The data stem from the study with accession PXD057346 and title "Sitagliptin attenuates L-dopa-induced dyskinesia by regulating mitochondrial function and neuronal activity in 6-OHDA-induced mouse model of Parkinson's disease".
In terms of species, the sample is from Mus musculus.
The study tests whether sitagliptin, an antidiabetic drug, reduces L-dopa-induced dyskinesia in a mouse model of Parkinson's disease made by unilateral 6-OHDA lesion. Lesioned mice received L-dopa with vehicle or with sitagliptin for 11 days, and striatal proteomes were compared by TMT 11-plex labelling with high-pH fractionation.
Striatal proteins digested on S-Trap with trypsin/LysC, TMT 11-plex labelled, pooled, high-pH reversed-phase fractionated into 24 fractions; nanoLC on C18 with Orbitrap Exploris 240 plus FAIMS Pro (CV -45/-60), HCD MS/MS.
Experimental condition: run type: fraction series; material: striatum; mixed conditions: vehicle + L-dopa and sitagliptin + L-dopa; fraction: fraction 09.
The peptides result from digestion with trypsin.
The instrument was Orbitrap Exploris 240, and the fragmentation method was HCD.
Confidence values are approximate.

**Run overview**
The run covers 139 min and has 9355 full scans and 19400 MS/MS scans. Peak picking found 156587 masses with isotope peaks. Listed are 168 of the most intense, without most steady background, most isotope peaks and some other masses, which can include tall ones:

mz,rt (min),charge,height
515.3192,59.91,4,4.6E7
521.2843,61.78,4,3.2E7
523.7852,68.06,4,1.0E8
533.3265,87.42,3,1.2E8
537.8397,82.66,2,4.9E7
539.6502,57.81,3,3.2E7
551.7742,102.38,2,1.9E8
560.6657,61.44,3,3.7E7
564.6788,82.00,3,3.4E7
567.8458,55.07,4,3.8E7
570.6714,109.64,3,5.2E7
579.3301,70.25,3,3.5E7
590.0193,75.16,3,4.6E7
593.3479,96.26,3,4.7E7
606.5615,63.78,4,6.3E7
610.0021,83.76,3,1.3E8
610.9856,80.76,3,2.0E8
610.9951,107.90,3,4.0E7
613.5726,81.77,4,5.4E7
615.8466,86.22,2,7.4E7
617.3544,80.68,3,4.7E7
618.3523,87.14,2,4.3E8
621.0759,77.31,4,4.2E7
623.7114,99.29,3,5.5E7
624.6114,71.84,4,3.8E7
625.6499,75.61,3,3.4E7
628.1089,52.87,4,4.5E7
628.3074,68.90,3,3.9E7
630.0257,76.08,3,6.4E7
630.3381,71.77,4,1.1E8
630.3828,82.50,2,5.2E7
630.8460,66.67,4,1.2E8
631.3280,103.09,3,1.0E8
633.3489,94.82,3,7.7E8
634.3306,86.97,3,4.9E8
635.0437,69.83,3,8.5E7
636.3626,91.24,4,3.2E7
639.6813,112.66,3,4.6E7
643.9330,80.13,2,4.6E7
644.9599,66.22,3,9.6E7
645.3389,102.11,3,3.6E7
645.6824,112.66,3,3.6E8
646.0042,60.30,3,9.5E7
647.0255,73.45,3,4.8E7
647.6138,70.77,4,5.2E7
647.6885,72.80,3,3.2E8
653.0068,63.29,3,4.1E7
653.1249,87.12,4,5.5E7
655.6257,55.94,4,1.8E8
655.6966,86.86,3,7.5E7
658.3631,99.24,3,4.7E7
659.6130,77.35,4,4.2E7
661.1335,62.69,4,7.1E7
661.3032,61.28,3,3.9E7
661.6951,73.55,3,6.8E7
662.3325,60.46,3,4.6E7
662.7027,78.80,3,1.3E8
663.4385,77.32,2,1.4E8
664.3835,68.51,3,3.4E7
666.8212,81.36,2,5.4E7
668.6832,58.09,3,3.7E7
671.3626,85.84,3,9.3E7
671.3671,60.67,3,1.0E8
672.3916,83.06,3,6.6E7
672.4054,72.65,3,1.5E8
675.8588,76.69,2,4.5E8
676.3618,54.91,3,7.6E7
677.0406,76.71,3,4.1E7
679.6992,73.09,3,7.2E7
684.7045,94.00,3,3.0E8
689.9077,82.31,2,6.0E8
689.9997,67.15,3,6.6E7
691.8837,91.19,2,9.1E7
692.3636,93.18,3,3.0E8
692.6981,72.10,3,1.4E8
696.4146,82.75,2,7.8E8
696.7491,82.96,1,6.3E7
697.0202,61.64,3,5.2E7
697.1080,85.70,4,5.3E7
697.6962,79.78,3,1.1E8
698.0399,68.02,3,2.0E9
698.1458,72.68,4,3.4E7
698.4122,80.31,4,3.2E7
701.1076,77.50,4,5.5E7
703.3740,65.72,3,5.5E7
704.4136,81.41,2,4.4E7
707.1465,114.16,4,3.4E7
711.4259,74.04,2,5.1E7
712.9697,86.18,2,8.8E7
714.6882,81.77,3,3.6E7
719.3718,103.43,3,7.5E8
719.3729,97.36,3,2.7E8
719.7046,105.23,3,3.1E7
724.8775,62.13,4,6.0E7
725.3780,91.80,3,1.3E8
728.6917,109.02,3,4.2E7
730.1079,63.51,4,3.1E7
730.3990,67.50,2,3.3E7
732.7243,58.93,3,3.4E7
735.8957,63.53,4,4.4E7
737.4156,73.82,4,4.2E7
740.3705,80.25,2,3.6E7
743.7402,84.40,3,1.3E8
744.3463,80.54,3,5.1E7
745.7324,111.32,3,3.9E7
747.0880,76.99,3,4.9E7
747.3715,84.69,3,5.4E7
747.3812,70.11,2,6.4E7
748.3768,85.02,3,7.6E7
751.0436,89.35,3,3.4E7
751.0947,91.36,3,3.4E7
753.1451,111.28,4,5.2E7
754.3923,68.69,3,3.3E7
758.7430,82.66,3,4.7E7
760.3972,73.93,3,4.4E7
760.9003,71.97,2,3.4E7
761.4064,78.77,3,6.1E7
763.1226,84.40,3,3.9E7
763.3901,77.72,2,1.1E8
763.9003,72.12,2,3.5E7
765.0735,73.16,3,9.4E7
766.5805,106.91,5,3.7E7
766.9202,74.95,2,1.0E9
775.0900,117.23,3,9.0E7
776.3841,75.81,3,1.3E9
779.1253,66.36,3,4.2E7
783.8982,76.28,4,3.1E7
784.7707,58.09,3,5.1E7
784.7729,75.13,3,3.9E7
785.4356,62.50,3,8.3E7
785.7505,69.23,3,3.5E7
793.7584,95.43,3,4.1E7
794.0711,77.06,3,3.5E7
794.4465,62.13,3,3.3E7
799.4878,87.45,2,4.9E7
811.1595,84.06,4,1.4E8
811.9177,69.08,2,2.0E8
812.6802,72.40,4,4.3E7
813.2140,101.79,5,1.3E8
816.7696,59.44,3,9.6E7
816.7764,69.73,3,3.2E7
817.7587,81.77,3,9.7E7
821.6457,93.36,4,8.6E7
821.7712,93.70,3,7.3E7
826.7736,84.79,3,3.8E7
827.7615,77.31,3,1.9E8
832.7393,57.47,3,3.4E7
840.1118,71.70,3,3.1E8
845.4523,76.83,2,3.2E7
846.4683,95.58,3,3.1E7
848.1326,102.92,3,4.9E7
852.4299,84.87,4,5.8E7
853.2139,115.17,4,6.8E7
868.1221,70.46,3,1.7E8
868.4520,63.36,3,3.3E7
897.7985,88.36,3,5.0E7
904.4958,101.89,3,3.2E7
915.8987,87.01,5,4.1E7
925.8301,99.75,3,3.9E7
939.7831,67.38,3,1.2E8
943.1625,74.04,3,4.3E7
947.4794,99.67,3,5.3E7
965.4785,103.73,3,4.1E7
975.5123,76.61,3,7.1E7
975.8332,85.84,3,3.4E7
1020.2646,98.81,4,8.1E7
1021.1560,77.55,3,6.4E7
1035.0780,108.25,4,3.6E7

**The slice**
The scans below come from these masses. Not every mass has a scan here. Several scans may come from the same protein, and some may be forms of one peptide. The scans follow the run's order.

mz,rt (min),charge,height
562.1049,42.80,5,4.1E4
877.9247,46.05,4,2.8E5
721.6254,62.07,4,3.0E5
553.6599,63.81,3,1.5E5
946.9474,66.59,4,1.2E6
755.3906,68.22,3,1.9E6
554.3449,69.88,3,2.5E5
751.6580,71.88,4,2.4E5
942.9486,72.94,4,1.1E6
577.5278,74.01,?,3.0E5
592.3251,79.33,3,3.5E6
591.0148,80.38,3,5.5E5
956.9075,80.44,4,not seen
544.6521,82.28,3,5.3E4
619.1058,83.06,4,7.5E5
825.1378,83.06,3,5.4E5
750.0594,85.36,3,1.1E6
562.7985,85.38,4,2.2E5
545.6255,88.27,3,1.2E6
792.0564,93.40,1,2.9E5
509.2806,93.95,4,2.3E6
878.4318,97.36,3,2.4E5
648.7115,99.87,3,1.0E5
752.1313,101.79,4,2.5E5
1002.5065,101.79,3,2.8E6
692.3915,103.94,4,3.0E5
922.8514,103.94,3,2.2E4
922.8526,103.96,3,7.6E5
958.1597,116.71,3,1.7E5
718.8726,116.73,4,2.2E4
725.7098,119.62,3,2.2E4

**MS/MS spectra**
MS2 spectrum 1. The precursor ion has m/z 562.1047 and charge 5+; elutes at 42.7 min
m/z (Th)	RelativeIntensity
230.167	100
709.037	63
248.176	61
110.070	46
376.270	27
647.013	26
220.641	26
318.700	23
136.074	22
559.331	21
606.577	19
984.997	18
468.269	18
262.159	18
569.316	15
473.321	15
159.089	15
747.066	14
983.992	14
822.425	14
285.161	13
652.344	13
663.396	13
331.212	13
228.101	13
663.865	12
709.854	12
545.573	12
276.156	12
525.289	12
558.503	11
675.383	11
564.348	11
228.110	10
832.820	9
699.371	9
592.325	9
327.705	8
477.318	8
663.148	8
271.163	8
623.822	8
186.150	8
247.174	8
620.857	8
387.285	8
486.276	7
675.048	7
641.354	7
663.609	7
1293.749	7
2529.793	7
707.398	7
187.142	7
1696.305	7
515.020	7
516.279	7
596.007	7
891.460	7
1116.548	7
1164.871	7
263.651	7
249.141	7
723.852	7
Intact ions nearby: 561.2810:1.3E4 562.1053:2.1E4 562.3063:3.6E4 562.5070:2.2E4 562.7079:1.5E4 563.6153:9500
Matched peaks:
376.270: y1
477.318: y2
564.348: y3
822.425: y5
709.854: y10++
647.013: y12+++
709.037: y13+++
331.212: b1
468.269: b2
569.316: b3
285.161: b3++
675.383: y4-H2O
276.156: b3-H2O++
558.503: p-H2O^5
707.398: internal-WYK[TMT6plex]
110.070: imm(H)
136.074: imm(Y)
159.089: imm(W)
230.167: tag ion
Candidate peptides:
1. [TMT6plex]-THTIWYK[TMT6plex]PVREDEESTK[TMT6plex] | 0.99

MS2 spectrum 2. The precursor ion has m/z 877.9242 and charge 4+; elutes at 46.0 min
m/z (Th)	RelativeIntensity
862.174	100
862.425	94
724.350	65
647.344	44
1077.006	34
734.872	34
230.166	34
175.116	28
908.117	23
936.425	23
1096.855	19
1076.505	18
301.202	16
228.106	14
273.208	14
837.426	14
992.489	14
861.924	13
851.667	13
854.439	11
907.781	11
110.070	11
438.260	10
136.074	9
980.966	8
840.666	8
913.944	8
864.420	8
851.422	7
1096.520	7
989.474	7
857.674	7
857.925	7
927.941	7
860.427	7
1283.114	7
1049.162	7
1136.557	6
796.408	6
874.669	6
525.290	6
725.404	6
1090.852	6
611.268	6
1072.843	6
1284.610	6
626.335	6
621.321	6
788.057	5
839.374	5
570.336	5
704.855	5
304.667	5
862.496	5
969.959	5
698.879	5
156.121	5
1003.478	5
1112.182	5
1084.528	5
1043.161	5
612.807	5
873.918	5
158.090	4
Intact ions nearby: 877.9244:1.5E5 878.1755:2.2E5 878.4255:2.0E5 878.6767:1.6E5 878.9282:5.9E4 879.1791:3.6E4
Matched peaks:
175.116: y1
611.268: y5
724.350: y6
839.374: y7
936.425: y8
647.344: y9++
704.855: y10++
301.202: b1
438.260: b2
525.290: b3
626.335: b4
725.404: b5
854.439: b6
1084.528: b8
734.872: b11++
927.941: b14++
1112.182: b25+++
158.090: y1-NH3
304.667: b4-H2O++
273.208: a1
861.924: p-CH4SO++++
570.336: internal-DK[TMT6plex]P
110.070: imm(H)
136.074: imm(Y)
230.166: tag ion
Candidate peptides:
1. [TMT6plex]-AHSTVETERLDQEEM[Oxidation]VDK[TMT6plex]PDIGSYER | 0.99

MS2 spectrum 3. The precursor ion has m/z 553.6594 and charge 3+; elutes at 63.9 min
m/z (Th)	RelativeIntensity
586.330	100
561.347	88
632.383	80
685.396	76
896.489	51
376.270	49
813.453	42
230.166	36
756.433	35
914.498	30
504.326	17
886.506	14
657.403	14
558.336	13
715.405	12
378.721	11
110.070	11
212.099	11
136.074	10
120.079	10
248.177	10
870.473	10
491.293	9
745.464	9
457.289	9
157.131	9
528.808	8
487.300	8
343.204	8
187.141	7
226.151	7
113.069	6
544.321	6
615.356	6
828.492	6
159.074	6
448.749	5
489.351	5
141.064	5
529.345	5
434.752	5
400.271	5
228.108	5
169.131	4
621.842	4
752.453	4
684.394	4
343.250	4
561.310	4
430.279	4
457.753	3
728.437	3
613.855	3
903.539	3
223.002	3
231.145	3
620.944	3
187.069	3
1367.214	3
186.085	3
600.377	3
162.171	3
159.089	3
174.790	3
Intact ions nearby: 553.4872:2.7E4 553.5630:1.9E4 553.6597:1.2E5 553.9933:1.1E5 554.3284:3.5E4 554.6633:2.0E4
Matched peaks:
376.270: y1
504.326: y2
561.347: y3
632.383: y4
745.464: y5
903.539: y7
400.271: b2
457.289: b3
586.330: b4
685.396: b5
756.433: b6
813.453: b7
914.498: b8
487.300: y2-NH3
544.321: y3-NH3
615.356: y4-NH3
728.437: y5-NH3
828.492: y6-H2O
886.506: y7-NH3
528.808: y9-NH3++
621.842: y11-NH3++
896.489: b8-H2O
558.336: a4
657.403: a5
141.064: internal-GT-H2O
159.074: internal-GT
186.085: internal-GQ
187.069: internal-GE
230.166: tag ion
Candidate peptides:
1. [TMT6plex]-GLGEVAGTIAGQK[TMT6plex] | 0.99

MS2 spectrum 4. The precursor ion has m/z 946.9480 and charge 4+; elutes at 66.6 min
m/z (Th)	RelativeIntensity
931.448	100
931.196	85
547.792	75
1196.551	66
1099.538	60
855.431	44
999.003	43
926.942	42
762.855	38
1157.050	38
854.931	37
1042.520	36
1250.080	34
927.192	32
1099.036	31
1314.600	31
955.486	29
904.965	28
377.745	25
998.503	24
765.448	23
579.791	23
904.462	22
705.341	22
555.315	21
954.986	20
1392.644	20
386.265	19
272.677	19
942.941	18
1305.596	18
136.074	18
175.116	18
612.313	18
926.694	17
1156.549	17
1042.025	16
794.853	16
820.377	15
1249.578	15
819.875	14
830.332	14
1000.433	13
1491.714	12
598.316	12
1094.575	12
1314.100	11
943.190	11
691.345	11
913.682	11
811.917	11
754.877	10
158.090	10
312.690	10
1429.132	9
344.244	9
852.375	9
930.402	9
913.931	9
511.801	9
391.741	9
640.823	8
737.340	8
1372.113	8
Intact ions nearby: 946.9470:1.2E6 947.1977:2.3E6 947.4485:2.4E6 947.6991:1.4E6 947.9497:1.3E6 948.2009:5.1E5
Matched peaks:
175.116: y1
830.332: y7
1000.433: y9
1196.551: y11
705.341: y13++
754.877: y14++
854.931: y16++
904.462: y17++
954.986: y18++
998.503: y19++
1042.025: y20++
1099.036: y21++
1156.549: y22++
1249.578: y24++
1314.100: y25++
386.265: b1
391.741: b4++
579.791: b7++
737.340: b10++
794.853: b11++
158.090: y1-NH3
1392.644: y13-NH3
1491.714: y14-NH3
1305.596: y25-NH3++
555.315: b2-NH3
765.448: b4-NH3
1094.575: b7-CH4SO
136.074: imm(Y)
855.431: y16++ iso1
904.965: y17++ iso1
955.486: y18++ iso1
999.003: y19++ iso1
1042.520: y20++ iso1
1099.538: y21++ iso1
1157.050: y22++ iso1
1250.080: y24++ iso1
1314.600: y25++ iso1
Candidate peptides:
1. [TMT6plex]-RWPLM[Oxidation]NDEGEDNSSTVSIVGRPVAVSC[Carbamidomethyl]SYTGR | 0.99

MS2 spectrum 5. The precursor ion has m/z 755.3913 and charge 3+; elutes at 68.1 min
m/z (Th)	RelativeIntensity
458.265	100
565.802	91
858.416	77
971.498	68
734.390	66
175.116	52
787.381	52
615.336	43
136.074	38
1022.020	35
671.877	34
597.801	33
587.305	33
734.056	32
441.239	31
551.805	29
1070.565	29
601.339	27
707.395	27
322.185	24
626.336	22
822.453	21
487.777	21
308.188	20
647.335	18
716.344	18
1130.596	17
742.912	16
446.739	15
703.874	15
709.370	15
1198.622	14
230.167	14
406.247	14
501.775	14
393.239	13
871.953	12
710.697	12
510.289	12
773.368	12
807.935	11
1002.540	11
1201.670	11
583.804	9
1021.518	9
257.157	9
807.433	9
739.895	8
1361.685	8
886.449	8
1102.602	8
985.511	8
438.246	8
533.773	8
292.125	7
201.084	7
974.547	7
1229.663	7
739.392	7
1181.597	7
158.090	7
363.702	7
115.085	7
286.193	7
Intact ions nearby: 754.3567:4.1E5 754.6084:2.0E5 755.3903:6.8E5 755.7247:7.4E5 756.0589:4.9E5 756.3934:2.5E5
Matched peaks:
175.116: y1
458.265: y4
587.305: y5
716.344: y6
787.381: y7
858.416: y8
971.498: y9
1070.565: y10
1198.622: y11
1361.685: y12
322.185: b4++
533.773: b7++
597.801: b8++
647.335: b9++
703.874: b10++
739.392: b11++
158.090: y1-NH3
257.157: y2-NH3
441.239: y4-NH3
1181.597: y11-NH3
626.336: b4-NH3
773.368: b5-NH3
886.449: b6-NH3
1002.540: b7-CH4SO
1130.596: b8-CH4SO
1229.663: b9-CH4SO
734.056: p-CH4SO+++
201.084: internal-AE
292.125: internal-YQ
136.074: imm(Y)
230.167: tag ion
734.390: p-CH4SO+++ iso1
739.895: b11++ iso1
Candidate peptides:
1. [TMT6plex]-AARDM[Oxidation]LYQVLAAEEPSVR | 0.99

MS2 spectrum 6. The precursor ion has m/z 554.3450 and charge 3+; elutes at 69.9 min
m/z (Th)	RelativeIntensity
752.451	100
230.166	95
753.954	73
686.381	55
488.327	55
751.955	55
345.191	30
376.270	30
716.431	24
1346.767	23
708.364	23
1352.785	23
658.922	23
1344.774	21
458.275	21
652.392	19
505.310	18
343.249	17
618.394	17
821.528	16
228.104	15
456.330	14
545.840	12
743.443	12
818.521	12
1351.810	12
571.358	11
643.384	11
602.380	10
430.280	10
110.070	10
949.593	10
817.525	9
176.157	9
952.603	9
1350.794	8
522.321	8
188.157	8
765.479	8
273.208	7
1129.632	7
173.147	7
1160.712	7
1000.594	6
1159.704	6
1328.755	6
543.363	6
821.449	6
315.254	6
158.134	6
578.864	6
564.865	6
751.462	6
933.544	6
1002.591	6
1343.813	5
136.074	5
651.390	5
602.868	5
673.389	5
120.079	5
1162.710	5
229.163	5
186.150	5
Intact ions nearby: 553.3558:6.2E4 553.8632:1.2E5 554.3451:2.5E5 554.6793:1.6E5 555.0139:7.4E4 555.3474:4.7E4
Matched peaks:
376.270: y1
505.310: y2
618.394: y3
488.327: y4++
545.840: y5++
602.380: y6++
658.922: y7++
345.191: b1
458.275: b2
571.358: b3
686.381: b4
522.321: b5++
578.864: b6++
643.384: b7++
430.280: a2
543.363: a3
230.166: tag ion
Candidate peptides:
1. [TMT6plex]-DLLDK[TMT6plex]LEK[TMT6plex] | 0.99

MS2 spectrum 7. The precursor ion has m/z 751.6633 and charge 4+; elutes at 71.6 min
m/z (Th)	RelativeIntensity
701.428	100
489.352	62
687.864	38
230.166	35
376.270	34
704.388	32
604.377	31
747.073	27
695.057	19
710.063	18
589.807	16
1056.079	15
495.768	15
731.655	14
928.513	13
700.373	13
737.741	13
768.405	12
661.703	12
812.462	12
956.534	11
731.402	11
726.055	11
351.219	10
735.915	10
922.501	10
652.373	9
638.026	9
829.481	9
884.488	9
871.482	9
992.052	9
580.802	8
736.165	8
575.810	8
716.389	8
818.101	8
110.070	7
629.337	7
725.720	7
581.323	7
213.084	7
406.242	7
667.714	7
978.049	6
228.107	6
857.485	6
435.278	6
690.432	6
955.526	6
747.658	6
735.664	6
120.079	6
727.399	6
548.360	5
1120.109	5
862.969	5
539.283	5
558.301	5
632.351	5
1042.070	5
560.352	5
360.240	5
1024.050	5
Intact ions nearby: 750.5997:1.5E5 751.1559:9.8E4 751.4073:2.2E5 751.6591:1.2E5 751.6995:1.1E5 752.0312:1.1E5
Matched peaks:
376.270: y1
489.352: y2
604.377: y3
701.428: y4
351.219: y4++
829.481: y5
1024.050: b14++
725.720: b15+++
768.405: b16+++
812.462: y5-NH3
406.242: y5-H2O++
735.664: p-CH4SO++++
230.166: tag ion
726.055: b15+++ iso1
735.915: p-CH4SO++++ iso1
736.165: p-CH4SO++++ iso2
Candidate peptides:
1. [TMT6plex]-SESM[Oxidation]LRQLK[TMT6plex]EELGAQQPDLK[TMT6plex] | 0.90

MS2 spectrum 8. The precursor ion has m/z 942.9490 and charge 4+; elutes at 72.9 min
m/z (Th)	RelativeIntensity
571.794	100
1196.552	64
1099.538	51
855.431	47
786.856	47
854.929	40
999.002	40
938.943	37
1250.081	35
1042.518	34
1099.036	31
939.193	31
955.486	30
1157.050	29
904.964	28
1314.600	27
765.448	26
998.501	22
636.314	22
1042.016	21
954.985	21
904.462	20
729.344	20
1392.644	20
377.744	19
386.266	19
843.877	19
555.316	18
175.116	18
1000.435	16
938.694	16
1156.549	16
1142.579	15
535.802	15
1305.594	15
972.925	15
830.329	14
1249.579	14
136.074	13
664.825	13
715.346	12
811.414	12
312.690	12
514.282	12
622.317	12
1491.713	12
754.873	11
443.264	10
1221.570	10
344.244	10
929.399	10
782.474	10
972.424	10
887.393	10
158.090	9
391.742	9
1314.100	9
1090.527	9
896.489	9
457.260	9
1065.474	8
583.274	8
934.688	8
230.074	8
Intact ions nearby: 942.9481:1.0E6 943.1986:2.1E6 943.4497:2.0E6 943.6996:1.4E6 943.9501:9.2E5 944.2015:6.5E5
Compared with scan 4, this peptide measures about 16.00 Da lighter. Shared peaks include that scan's y17++, y18++, y19++, y20++, y21++, y22++, y24++ and y25++. Moved by the same mass, divided by the ion's charge: scan 4's b7++ to 571.794, b10++ to 729.344, b11++ to 786.856.
Matched peaks:
175.116: y1
583.274: y5
830.329: y7
929.399: y8
1000.435: y9
1196.552: y11
754.873: y14++
811.414: y15++
854.929: y16++
904.462: y17++
954.985: y18++
998.501: y19++
1042.016: y20++
1099.036: y21++
1156.549: y22++
1249.579: y24++
1314.100: y25++
386.266: b1
782.474: b4
391.742: b4++
457.260: b5++
514.282: b6++
1142.579: b7
571.794: b7++
636.314: b8++
664.825: b9++
729.344: b10++
786.856: b11++
843.877: b12++
887.393: b13++
158.090: y1-NH3
1392.644: y13-NH3
1491.713: y14-NH3
1090.527: y21-NH3++
1305.594: y25-NH3++
555.316: b2-NH3
765.448: b4-NH3
896.489: b5-NH3
972.424: b15-H2O++
972.925: b15-NH3++
1065.474: b17-H2O++
938.694: p-NH3++++
230.074: internal-ND
136.074: imm(Y)
855.431: y16++ iso1
904.964: y17++ iso1
938.943: p-NH3++++ iso1
939.193: p-NH3++++ iso2
955.486: y18++ iso1
999.002: y19++ iso1
1042.518: y20++ iso1
1099.538: y21++ iso1
1157.050: y22++ iso1
1250.081: y24++ iso1
Candidate peptides:
1. [TMT6plex]-RWPLMNDEGEDNSSTVSIVGRPVAVSC[Carbamidomethyl]SYTGR | 0.99

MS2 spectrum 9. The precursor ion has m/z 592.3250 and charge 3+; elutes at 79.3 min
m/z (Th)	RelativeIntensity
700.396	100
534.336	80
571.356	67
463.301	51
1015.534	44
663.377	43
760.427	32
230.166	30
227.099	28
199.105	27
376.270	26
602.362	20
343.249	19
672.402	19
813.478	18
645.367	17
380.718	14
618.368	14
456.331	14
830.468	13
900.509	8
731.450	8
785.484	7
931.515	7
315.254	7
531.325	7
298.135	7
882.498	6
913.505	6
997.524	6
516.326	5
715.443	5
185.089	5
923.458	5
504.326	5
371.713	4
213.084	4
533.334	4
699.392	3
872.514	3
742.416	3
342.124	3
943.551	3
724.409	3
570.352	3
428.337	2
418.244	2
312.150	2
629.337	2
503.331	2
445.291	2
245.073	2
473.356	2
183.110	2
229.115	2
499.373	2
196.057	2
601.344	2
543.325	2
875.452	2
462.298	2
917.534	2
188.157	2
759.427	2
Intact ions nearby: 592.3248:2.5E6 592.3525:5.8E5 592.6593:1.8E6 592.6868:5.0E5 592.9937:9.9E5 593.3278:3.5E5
Matched peaks:
376.270: y1
463.301: y2
534.336: y3
663.377: y4
760.427: y5
380.718: y5++
875.452: y6
343.249: b1
456.331: b2
571.356: b3
700.396: b4
813.478: b5
900.509: b6
1015.534: b7
445.291: y2-H2O
516.326: y3-H2O
645.367: y4-H2O
742.416: y5-H2O
371.713: y5-H2O++
882.498: b6-H2O
997.524: b7-H2O
315.254: a1
428.337: a2
672.402: a4
785.484: a5
872.514: a6
185.089: internal-DP-CO
199.105: internal-PE-CO
213.084: internal-DP
227.099: internal-PE
229.115: internal-LD
245.073: internal-DE
298.135: internal-PEA
342.124: internal-DPE
230.166: tag ion
Candidate peptides:
1. [TMT6plex]-LLDELSDPEASK[TMT6plex] | 0.99

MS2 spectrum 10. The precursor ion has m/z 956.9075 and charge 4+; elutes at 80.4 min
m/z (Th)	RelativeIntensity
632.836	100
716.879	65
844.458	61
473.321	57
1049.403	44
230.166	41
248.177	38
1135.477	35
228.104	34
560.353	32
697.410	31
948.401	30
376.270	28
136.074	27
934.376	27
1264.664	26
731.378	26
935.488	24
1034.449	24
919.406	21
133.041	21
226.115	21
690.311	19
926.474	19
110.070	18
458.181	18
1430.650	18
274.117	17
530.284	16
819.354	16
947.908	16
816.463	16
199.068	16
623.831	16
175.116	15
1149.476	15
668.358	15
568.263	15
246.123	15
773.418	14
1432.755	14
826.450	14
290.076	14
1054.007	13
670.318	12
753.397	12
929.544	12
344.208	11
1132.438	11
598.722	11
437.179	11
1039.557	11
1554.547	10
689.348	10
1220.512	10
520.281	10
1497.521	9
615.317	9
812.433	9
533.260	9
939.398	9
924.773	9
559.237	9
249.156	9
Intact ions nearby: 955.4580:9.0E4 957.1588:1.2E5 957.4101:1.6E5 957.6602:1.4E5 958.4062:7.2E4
Matched peaks:
376.270: y1
473.321: y2
560.353: y3
697.410: y4
812.433: y5
926.474: y6
1039.557: y7
520.281: y7++
1264.664: y9
632.836: y9++
668.358: y10++
1432.755: y11
716.879: y11++
773.418: y12++
344.208: b1
530.284: b2
690.311: b3
819.354: b4
934.376: b5
1049.403: b6
1497.521: b10
1554.547: b11
623.831: y9-H2O++
1132.438: b7-CH4SO
226.115: internal-PQ
246.123: internal-LC[Carbamidomethyl]-CO
274.117: internal-LC[Carbamidomethyl]
290.076: internal-C[Carbamidomethyl]E
437.179: internal-YLC[Carbamidomethyl]
568.263: internal-PQIND
110.070: imm(H)
133.041: imm(C(cam))
136.074: imm(Y)
230.166: tag ion
Candidate peptides:
1. [TMT6plex]-NWC[Carbamidomethyl]EDDM[Oxidation]EN[Deamidated]GGC[Carbamidomethyl]EYLC[Carbamidomethyl]LPAPQINDHSPK[TMT6plex] | 0.90

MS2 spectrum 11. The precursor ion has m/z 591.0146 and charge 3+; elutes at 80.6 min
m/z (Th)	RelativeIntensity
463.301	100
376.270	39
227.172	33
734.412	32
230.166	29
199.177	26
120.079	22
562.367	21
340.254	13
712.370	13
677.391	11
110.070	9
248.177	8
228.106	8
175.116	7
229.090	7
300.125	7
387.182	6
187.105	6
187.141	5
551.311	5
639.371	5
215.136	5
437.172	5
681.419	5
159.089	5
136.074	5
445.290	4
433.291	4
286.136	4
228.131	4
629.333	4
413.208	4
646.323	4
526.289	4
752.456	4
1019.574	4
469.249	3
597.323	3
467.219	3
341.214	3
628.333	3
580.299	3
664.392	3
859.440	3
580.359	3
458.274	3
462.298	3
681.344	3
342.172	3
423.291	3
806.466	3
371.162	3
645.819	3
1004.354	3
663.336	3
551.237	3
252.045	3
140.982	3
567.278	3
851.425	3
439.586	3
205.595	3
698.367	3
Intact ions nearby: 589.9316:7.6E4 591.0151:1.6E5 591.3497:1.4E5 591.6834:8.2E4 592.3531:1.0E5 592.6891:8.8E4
Matched peaks:
376.270: y1
463.301: y2
562.367: y3
677.391: y4
734.412: y5
1019.574: y8
227.172: b2
340.254: b3
681.419: b6
752.456: b7
445.290: y2-H2O
664.392: b6-NH3
806.466: b8-NH3
199.177: a2
187.105: internal-VS
187.141: internal-TL-CO
215.136: internal-TL
228.131: internal-IN
229.090: internal-NN
286.136: internal-LGD
300.125: internal-NNA
341.214: internal-LIN
342.172: internal-INN
371.162: internal-NNAA
387.182: internal-TLGD
413.208: internal-INNA
230.166: tag ion
Candidate peptides:
1. LLLINNAATLGDVSK[TMT6plex] | 0.99

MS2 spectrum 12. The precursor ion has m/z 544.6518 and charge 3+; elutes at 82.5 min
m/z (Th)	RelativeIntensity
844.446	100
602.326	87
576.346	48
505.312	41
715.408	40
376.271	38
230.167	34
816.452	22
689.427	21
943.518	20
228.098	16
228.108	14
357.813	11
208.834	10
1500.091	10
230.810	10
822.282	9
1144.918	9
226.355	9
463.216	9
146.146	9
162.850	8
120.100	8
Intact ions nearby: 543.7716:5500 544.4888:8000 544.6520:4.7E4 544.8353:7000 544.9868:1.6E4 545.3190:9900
Matched peaks:
376.271: y1
505.312: y2
576.346: y3
689.427: y4
602.326: b4
715.408: b5
844.446: b6
943.518: b7
816.452: a6
230.167: tag ion
Candidate peptides:
1. [TMT6plex]-ISGDLEVLAEK[TMT6plex] | 0.99

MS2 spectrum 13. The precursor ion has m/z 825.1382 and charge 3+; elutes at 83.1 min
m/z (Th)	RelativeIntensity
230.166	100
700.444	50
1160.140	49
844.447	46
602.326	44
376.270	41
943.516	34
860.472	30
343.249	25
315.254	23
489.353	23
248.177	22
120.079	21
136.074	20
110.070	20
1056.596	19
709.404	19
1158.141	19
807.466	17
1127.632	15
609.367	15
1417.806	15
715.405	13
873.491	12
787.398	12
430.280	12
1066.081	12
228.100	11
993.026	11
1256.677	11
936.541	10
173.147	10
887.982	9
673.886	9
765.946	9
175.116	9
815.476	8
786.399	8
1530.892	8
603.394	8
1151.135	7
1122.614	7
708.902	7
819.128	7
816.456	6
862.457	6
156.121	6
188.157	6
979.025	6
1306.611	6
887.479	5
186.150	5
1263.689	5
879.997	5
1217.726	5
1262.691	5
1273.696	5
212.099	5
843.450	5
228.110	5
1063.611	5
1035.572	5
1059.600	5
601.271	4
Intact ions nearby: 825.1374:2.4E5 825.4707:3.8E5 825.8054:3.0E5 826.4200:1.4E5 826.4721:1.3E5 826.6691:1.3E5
Compared with scan 12, the neutral mass is about 841.46 Da heavier. The peaks in common include that scan's b4, b5, b6, b7 and y1. Shifted by that mass: scan 12's y3 to 1417.806 (y8 here), y4 to 1530.892 (y9 here).
Matched peaks:
376.270: y1
489.353: y2
603.394: y3
700.444: y4
860.472: y5
1217.726: y6
609.367: y6++
673.886: y7++
1417.806: y8
709.404: y8++
1530.892: y9
765.946: y9++
815.476: y10++
879.997: y11++
936.541: y12++
1066.081: y15++
343.249: b1
430.280: b2
602.326: b4
715.405: b5
844.447: b6
943.516: b7
1056.596: b8
1127.632: b9
1256.677: b10
807.466: b11++
887.479: b12++
993.026: b14++
843.450: y5-NH3
315.254: a1
816.456: a6
819.128: p-H2O+++
212.099: internal-PN
230.166: tag ion
887.982: b12++ iso1
Candidate peptides:
1. [TMT6plex]-ISGDLEVLAEK[TMT6plex]C[Carbamidomethyl]PNLK[TMT6plex] | 0.99

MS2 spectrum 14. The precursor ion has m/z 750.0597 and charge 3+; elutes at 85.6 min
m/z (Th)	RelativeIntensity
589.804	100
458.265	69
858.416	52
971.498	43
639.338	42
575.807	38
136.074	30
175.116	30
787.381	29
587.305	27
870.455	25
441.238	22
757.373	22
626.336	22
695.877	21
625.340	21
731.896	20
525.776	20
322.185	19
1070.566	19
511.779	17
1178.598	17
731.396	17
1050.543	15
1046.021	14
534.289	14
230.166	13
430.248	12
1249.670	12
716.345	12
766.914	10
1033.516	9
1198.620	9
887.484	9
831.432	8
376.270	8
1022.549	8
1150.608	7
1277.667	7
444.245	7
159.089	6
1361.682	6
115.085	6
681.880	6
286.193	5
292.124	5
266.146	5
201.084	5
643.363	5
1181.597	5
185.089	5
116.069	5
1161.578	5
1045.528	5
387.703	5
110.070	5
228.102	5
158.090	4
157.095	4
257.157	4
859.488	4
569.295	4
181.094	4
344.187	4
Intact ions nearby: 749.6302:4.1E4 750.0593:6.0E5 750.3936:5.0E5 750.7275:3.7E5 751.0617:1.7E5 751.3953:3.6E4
Relative to scan 5, the neutral mass is about 15.99 Da lighter. Shared peaks include that scan's y5, y6, y7, y8, y9, y10, y11 and y12. Shifted by that mass, divided by the ion's charge: scan 5's b7++ to 525.776, b8++ to 589.804, b9++ to 639.338, b10++ to 695.877, b11++ to 731.396.
Matched peaks:
175.116: y1
458.265: y4
587.305: y5
716.345: y6
787.381: y7
858.416: y8
971.498: y9
1070.566: y10
1198.620: y11
1361.682: y12
643.363: b4
322.185: b4++
387.703: b5++
887.484: b6
444.245: b6++
1050.543: b7
525.776: b7++
1178.598: b8
589.804: b8++
1277.667: b9
639.338: b9++
695.877: b10++
731.396: b11++
766.914: b12++
831.432: b13++
158.090: y1-NH3
257.157: y2-NH3
344.187: y3-NH3
441.238: y4-NH3
569.295: y5-H2O
1181.597: y11-NH3
626.336: b4-NH3
757.373: b5-NH3
870.455: b6-NH3
1033.516: b7-NH3
1161.578: b8-NH3
859.488: a6
1022.549: a7
1150.608: a8
1249.670: a9
157.095: internal-PS-CO
185.089: internal-PS
201.084: internal-AE
292.124: internal-YQ
136.074: imm(Y)
230.166: tag ion
731.896: b11++ iso1
Candidate peptides:
1. [TMT6plex]-AARDMLYQVLAAEEPSVR | 0.99

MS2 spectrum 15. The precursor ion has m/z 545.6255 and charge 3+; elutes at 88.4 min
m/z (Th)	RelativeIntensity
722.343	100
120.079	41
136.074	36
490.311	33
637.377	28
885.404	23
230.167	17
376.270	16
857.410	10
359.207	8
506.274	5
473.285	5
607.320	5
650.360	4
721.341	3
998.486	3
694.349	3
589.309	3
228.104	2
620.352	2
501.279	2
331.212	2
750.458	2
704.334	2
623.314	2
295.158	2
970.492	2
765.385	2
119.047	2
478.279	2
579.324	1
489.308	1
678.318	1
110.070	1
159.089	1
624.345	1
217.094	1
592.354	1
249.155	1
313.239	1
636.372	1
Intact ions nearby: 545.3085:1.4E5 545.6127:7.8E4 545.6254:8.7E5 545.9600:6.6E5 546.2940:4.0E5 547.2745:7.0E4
Matched peaks:
376.270: y1
490.311: y2
637.377: y3
750.458: y4
359.207: b1
506.274: b2
607.320: b3
722.343: b4
885.404: b5
998.486: b6
473.285: y2-NH3
620.352: y3-NH3
589.309: b3-H2O
704.334: b4-H2O
331.212: a1
478.279: a2
579.324: a3
694.349: a4
857.410: a5
970.492: a6
120.079: imm(F)
136.074: imm(Y)
230.167: tag ion
Candidate peptides:
1. [TMT6plex]-EFTDYLFNK[TMT6plex] | 0.99

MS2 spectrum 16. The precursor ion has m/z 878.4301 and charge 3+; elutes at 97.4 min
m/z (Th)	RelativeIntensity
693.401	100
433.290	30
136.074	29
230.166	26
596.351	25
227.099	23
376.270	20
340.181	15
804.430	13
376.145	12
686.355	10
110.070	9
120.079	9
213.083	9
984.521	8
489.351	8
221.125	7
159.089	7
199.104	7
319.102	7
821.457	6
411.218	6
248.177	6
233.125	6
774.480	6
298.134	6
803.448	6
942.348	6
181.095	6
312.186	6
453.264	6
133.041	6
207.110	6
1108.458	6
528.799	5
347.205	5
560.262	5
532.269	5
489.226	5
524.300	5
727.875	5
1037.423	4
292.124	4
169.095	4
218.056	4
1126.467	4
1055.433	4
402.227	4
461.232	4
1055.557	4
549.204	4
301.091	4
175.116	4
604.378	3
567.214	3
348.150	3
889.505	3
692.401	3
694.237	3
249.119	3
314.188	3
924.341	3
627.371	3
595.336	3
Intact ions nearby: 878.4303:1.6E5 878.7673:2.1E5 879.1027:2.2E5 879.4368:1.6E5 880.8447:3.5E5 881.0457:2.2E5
Matched peaks:
175.116: y1
686.355: y11++
804.430: b5
314.188: y2-NH3
727.875: y12-H2O++
Candidate peptides:
1. [TMT6plex]-GMETRPMETEVLEPRGMERR | 0.50

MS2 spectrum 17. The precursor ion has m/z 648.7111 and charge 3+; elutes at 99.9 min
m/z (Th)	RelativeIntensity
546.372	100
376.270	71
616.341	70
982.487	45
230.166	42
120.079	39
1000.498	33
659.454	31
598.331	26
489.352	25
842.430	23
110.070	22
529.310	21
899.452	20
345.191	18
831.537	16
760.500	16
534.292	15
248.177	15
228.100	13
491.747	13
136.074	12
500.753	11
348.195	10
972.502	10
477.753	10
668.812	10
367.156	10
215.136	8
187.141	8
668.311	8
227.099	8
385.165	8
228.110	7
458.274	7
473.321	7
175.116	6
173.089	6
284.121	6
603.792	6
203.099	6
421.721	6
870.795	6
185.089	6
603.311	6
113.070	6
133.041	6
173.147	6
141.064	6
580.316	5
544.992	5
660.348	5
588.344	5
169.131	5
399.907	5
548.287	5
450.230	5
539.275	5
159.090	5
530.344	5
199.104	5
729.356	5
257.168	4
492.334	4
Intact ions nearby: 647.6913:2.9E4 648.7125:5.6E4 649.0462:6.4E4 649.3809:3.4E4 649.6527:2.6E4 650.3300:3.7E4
Matched peaks:
376.270: y1
489.352: y2
546.372: y3
659.454: y4
760.500: y5
831.537: y6
345.191: b1
458.274: b2
529.310: b3
616.341: b4
842.430: b6
899.452: b7
1000.498: b8
598.331: b4-H2O
982.487: b8-H2O
588.344: a4
972.502: a8
173.089: internal-AT
185.089: internal-SP
187.141: internal-TL-CO
199.104: internal-PE-CO
215.136: internal-TL
227.099: internal-PE
284.121: internal-PEG
385.165: internal-ASPE
230.166: tag ion
Candidate peptides:
1. [TMT6plex]-N[Deamidated]LASPEGTLATLGLK[TMT6plex] | 0.99

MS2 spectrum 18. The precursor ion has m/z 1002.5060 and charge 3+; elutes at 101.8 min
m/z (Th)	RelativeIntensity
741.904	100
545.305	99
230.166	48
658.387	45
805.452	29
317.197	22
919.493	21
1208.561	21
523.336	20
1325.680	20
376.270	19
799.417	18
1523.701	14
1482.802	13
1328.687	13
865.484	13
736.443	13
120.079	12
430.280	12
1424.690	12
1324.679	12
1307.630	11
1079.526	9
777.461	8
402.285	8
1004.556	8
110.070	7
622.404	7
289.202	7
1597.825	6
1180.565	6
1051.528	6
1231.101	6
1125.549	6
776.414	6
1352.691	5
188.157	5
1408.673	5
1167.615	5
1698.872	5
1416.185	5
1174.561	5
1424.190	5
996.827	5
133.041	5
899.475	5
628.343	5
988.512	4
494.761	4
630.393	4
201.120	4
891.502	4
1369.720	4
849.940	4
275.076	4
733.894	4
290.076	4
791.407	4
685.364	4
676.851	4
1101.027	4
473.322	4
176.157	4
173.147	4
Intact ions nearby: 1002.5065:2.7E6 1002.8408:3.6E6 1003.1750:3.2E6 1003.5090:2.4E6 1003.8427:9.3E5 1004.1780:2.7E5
Matched peaks:
376.270: y1
523.336: y2
622.404: y3
736.443: y4
865.484: y5
628.343: y8++
1369.720: y9
685.364: y9++
1482.802: y10
741.904: y10++
1597.825: y11
799.417: y11++
1698.872: y12
849.940: y12++
899.475: y13++
1101.027: y16++
1174.561: y17++
1231.101: y18++
317.197: b1
430.280: b2
545.305: b3
658.387: b4
805.452: b5
919.493: b6
1079.526: b7
1208.561: b8
1307.630: b9
1408.673: b10
1523.701: b11
1004.556: y6-NH3
1167.615: y7-NH3
1352.691: y9-NH3
676.851: y9-NH3++
289.202: a1
402.285: a2
630.393: a4
777.461: a5
891.502: a6
1051.528: a7
1180.565: a8
996.827: p-NH3+++
201.120: internal-VT
275.076: internal-NC[Carbamidomethyl]
290.076: internal-C[Carbamidomethyl]E
120.079: imm(F)
133.041: imm(C(cam))
230.166: tag ion
Candidate peptides:
1. [TMT6plex]-SLDLFNC[Carbamidomethyl]EVTN[Deamidated]LNAYRENVFK[TMT6plex] | 0.99

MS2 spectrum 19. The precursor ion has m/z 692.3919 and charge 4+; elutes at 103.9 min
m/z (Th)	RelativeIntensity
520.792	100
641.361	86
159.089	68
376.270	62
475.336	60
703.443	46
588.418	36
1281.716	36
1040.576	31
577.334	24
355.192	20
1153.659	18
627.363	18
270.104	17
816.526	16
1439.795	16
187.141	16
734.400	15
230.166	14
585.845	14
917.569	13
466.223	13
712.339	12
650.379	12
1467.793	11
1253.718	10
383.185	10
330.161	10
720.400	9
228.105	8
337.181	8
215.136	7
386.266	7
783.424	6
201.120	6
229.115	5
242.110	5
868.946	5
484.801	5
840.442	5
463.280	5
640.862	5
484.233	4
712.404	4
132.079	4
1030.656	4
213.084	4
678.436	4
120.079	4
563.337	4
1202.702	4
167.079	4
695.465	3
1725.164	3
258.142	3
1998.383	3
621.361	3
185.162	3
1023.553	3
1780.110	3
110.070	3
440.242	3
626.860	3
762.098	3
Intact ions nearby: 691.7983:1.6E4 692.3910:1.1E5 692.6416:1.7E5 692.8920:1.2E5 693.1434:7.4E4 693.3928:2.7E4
Matched peaks:
376.270: y1
475.336: y2
588.418: y3
703.443: y4
816.526: y5
917.569: y6
1030.656: y7
1202.702: y9
650.379: y10++
386.266: b1
695.465: b4
463.280: b6++
1040.576: b7
520.792: b7++
1153.659: b8
577.334: b8++
1281.716: b9
641.361: b9++
1467.793: b10
734.400: b10++
840.442: b12++
868.946: b13++
678.436: b4-NH3
1023.553: b7-NH3
1253.718: a9
1439.795: a10
187.141: internal-IT-CO
201.120: internal-VT
213.084: internal-PN[Deamidated]
215.136: internal-IT
229.115: internal-DI
270.104: internal-PN[Deamidated]G
330.161: internal-VTE
383.185: internal-PN[Deamidated]GI
484.233: internal-PN[Deamidated]GIT
159.089: imm(W)
230.166: tag ion
Candidate peptides:
1. [TMT6plex]-RPLVTEDIQWPN[Deamidated]GITLDLVK[TMT6plex] | 0.98

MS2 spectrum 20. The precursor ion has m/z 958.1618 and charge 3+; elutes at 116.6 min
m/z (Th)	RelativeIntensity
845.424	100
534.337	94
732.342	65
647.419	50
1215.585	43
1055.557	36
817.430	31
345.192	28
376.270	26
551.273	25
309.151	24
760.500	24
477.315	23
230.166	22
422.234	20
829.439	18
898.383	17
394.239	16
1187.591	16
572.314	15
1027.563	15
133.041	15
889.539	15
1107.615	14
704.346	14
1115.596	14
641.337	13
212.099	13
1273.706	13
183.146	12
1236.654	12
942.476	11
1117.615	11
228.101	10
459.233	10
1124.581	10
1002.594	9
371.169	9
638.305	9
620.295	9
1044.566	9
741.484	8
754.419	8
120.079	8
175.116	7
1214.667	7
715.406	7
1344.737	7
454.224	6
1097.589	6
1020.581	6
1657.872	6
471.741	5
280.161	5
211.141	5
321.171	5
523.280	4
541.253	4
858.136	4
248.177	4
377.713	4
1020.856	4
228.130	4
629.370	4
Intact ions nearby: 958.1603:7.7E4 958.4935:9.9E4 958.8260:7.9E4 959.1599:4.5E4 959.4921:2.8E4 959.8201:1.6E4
Matched peaks:
376.270: y1
477.315: y2
534.337: y3
647.419: y4
760.500: y5
889.539: y6
1020.581: y7
1107.615: y8
1236.654: y9
1657.872: y13
829.439: y13++
345.192: b1
459.233: b2
572.314: b3
732.342: b4
845.424: b5
942.476: b6
1055.557: b7
1215.585: b8
704.346: a4
817.430: a5
1027.563: a7
1187.591: a8
183.146: internal-LP-CO
211.141: internal-LP
212.099: internal-PN
228.130: internal-NL
309.151: internal-PPN
371.169: internal-C[Carbamidomethyl]LP
422.234: internal-PPNI
454.224: internal-PNIE
541.253: internal-PNIES
551.273: internal-PPNIE
638.305: internal-PPNIES
133.041: imm(C(cam))
230.166: tag ion
Candidate peptides:
1. [TMT6plex]-N[Deamidated]NLC[Carbamidomethyl]LPIC[Carbamidomethyl]PPNIESMEILGTK[TMT6plex] | 0.95

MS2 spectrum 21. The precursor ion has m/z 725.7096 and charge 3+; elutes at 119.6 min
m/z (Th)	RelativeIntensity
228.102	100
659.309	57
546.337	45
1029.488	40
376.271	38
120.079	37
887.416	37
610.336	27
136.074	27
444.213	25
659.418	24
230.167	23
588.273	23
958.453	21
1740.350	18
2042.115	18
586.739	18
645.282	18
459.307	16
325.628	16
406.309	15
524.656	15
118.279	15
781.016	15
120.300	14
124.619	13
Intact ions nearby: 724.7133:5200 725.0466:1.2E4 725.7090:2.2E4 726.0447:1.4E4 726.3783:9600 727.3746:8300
Matched peaks:
376.271: y1
610.336: y3
588.273: b3
659.309: b4
887.416: b6
958.453: b7
1029.488: b8
459.307: y2-CH4SO
546.337: y3-CH4SO
659.418: y4-CH4SO
120.079: imm(F)
136.074: imm(Y)
230.167: tag ion
Candidate peptides:
1. [TMT6plex]-N[Deamidated]NEALDAALFYLSM[Oxidation]K[TMT6plex] | 0.55
2. [TMT6plex]-NN[Deamidated]EALDAALFYLSM[Oxidation]K[TMT6plex] | 0.45
The doubt is over which residue is modified.

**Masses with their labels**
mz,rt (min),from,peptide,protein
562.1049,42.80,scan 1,[TMT6plex]-THTIWYK[TMT6plex]PVREDEESTK[TMT6plex],Trip12
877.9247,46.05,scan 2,[TMT6plex]-AHSTVETERLDQEEM[Oxidation]VDK[TMT6plex]PDIGSYER,Dmxl2
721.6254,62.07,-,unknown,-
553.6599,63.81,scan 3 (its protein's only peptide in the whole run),[TMT6plex]-GLGEVAGTIAGQK[TMT6plex],Mettl3 (rests on one peptide)
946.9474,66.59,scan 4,[TMT6plex]-RWPLM[Oxidation]NDEGEDNSSTVSIVGRPVAVSC[Carbamidomethyl]SYTGR,Dmxl2
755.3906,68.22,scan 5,[TMT6plex]-AARDM[Oxidation]LYQVLAAEEPSVR,Spr
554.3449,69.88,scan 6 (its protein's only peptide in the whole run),[TMT6plex]-DLLDK[TMT6plex]LEK[TMT6plex],Sbno1 (rests on one peptide)
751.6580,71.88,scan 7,[TMT6plex]-SESM[Oxidation]LRQLK[TMT6plex]EELGAQQPDLK[TMT6plex],Spr
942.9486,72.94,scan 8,[TMT6plex]-RWPLMNDEGEDNSSTVSIVGRPVAVSC[Carbamidomethyl]SYTGR,Dmxl2
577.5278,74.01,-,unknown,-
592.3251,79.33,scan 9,[TMT6plex]-LLDELSDPEASK[TMT6plex],Dmxl2
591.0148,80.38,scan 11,LLLINNAATLGDVSK[TMT6plex],Spr
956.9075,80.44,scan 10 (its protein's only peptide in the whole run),[TMT6plex]-NWC[Carbamidomethyl]EDDM[Oxidation]EN[Deamidated]GGC[Carbamidomethyl]EYLC[Carbamidomethyl]LPAPQINDHSPK[TMT6plex],Vldlr (rests on one peptide)
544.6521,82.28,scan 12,[TMT6plex]-ISGDLEVLAEK[TMT6plex],Anp32a (or a close relative)
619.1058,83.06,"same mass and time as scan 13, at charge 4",[TMT6plex]-ISGDLEVLAEK[TMT6plex]C[Carbamidomethyl]PNLK[TMT6plex],Anp32a (or a close relative)
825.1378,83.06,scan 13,[TMT6plex]-ISGDLEVLAEK[TMT6plex]C[Carbamidomethyl]PNLK[TMT6plex],Anp32a (or a close relative)
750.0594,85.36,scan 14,[TMT6plex]-AARDMLYQVLAAEEPSVR,Spr
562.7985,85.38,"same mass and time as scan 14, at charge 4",[TMT6plex]-AARDMLYQVLAAEEPSVR,Spr
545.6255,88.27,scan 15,[TMT6plex]-EFTDYLFNK[TMT6plex],Sos1 (or a close relative)
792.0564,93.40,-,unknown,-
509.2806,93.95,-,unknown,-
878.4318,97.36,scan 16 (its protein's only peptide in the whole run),[TMT6plex]-GMETRPMETEVLEPRGMERR (uncertain),"Cstf2t, if the peptide is right (rests on one peptide)"
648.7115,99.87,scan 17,[TMT6plex]-N[Deamidated]LASPEGTLATLGLK[TMT6plex],Dmxl2
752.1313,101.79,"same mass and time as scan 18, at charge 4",[TMT6plex]-SLDLFNC[Carbamidomethyl]EVTN[Deamidated]LNAYRENVFK[TMT6plex],Anp32a
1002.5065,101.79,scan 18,[TMT6plex]-SLDLFNC[Carbamidomethyl]EVTN[Deamidated]LNAYRENVFK[TMT6plex],Anp32a
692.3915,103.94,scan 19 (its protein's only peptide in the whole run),[TMT6plex]-RPLVTEDIQWPN[Deamidated]GITLDLVK[TMT6plex],Vldlr (rests on one peptide)
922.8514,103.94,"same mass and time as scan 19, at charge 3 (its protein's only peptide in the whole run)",[TMT6plex]-RPLVTEDIQWPN[Deamidated]GITLDLVK[TMT6plex],Vldlr (rests on one peptide)
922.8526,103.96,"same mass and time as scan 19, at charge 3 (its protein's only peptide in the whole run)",[TMT6plex]-RPLVTEDIQWPN[Deamidated]GITLDLVK[TMT6plex],Vldlr (rests on one peptide)
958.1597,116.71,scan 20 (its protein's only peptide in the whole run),[TMT6plex]-N[Deamidated]NLC[Carbamidomethyl]LPIC[Carbamidomethyl]PPNIESMEILGTK[TMT6plex],Ly6a (rests on one peptide)
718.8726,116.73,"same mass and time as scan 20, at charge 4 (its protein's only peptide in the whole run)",[TMT6plex]-N[Deamidated]NLC[Carbamidomethyl]LPIC[Carbamidomethyl]PPNIESMEILGTK[TMT6plex],Ly6a (rests on one peptide)
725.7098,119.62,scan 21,[TMT6plex]-N[Deamidated]NEALDAALFYLSM[Oxidation]K[TMT6plex] (site uncertain),Dmxl2

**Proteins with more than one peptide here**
- Scans 2, 4, 8, 9, 17 and 21: 5 peptides of DmX-like protein 2 (Dmxl2, Q8BPN8). These scans cover residues 801-812, 1051-1082, 1659-1673, 1853-1867 and 2096-2121 of its 3032 residues.
- Scans 5, 7, 11 and 14: 3 peptides of Sepiapterin reductase (Spr, Q64105). These scans cover residues 44-63, 96-110 and 176-193 of its 261 residues.
- Scans 10 and 19: 2 peptides of Very low-density lipoprotein receptor (Vldlr, P98156). These scans cover residues 592-611 and 704-731 of its 873 residues.
- Scans 12, 13 and 18: 3 peptides of Acidic leucine-rich nuclear phosphoprotein 32 family member A (Anp32a, O35381). These scans cover residues 76-91 and 117-137 of its 247 residues. 2 of the peptides could also come from a close relative.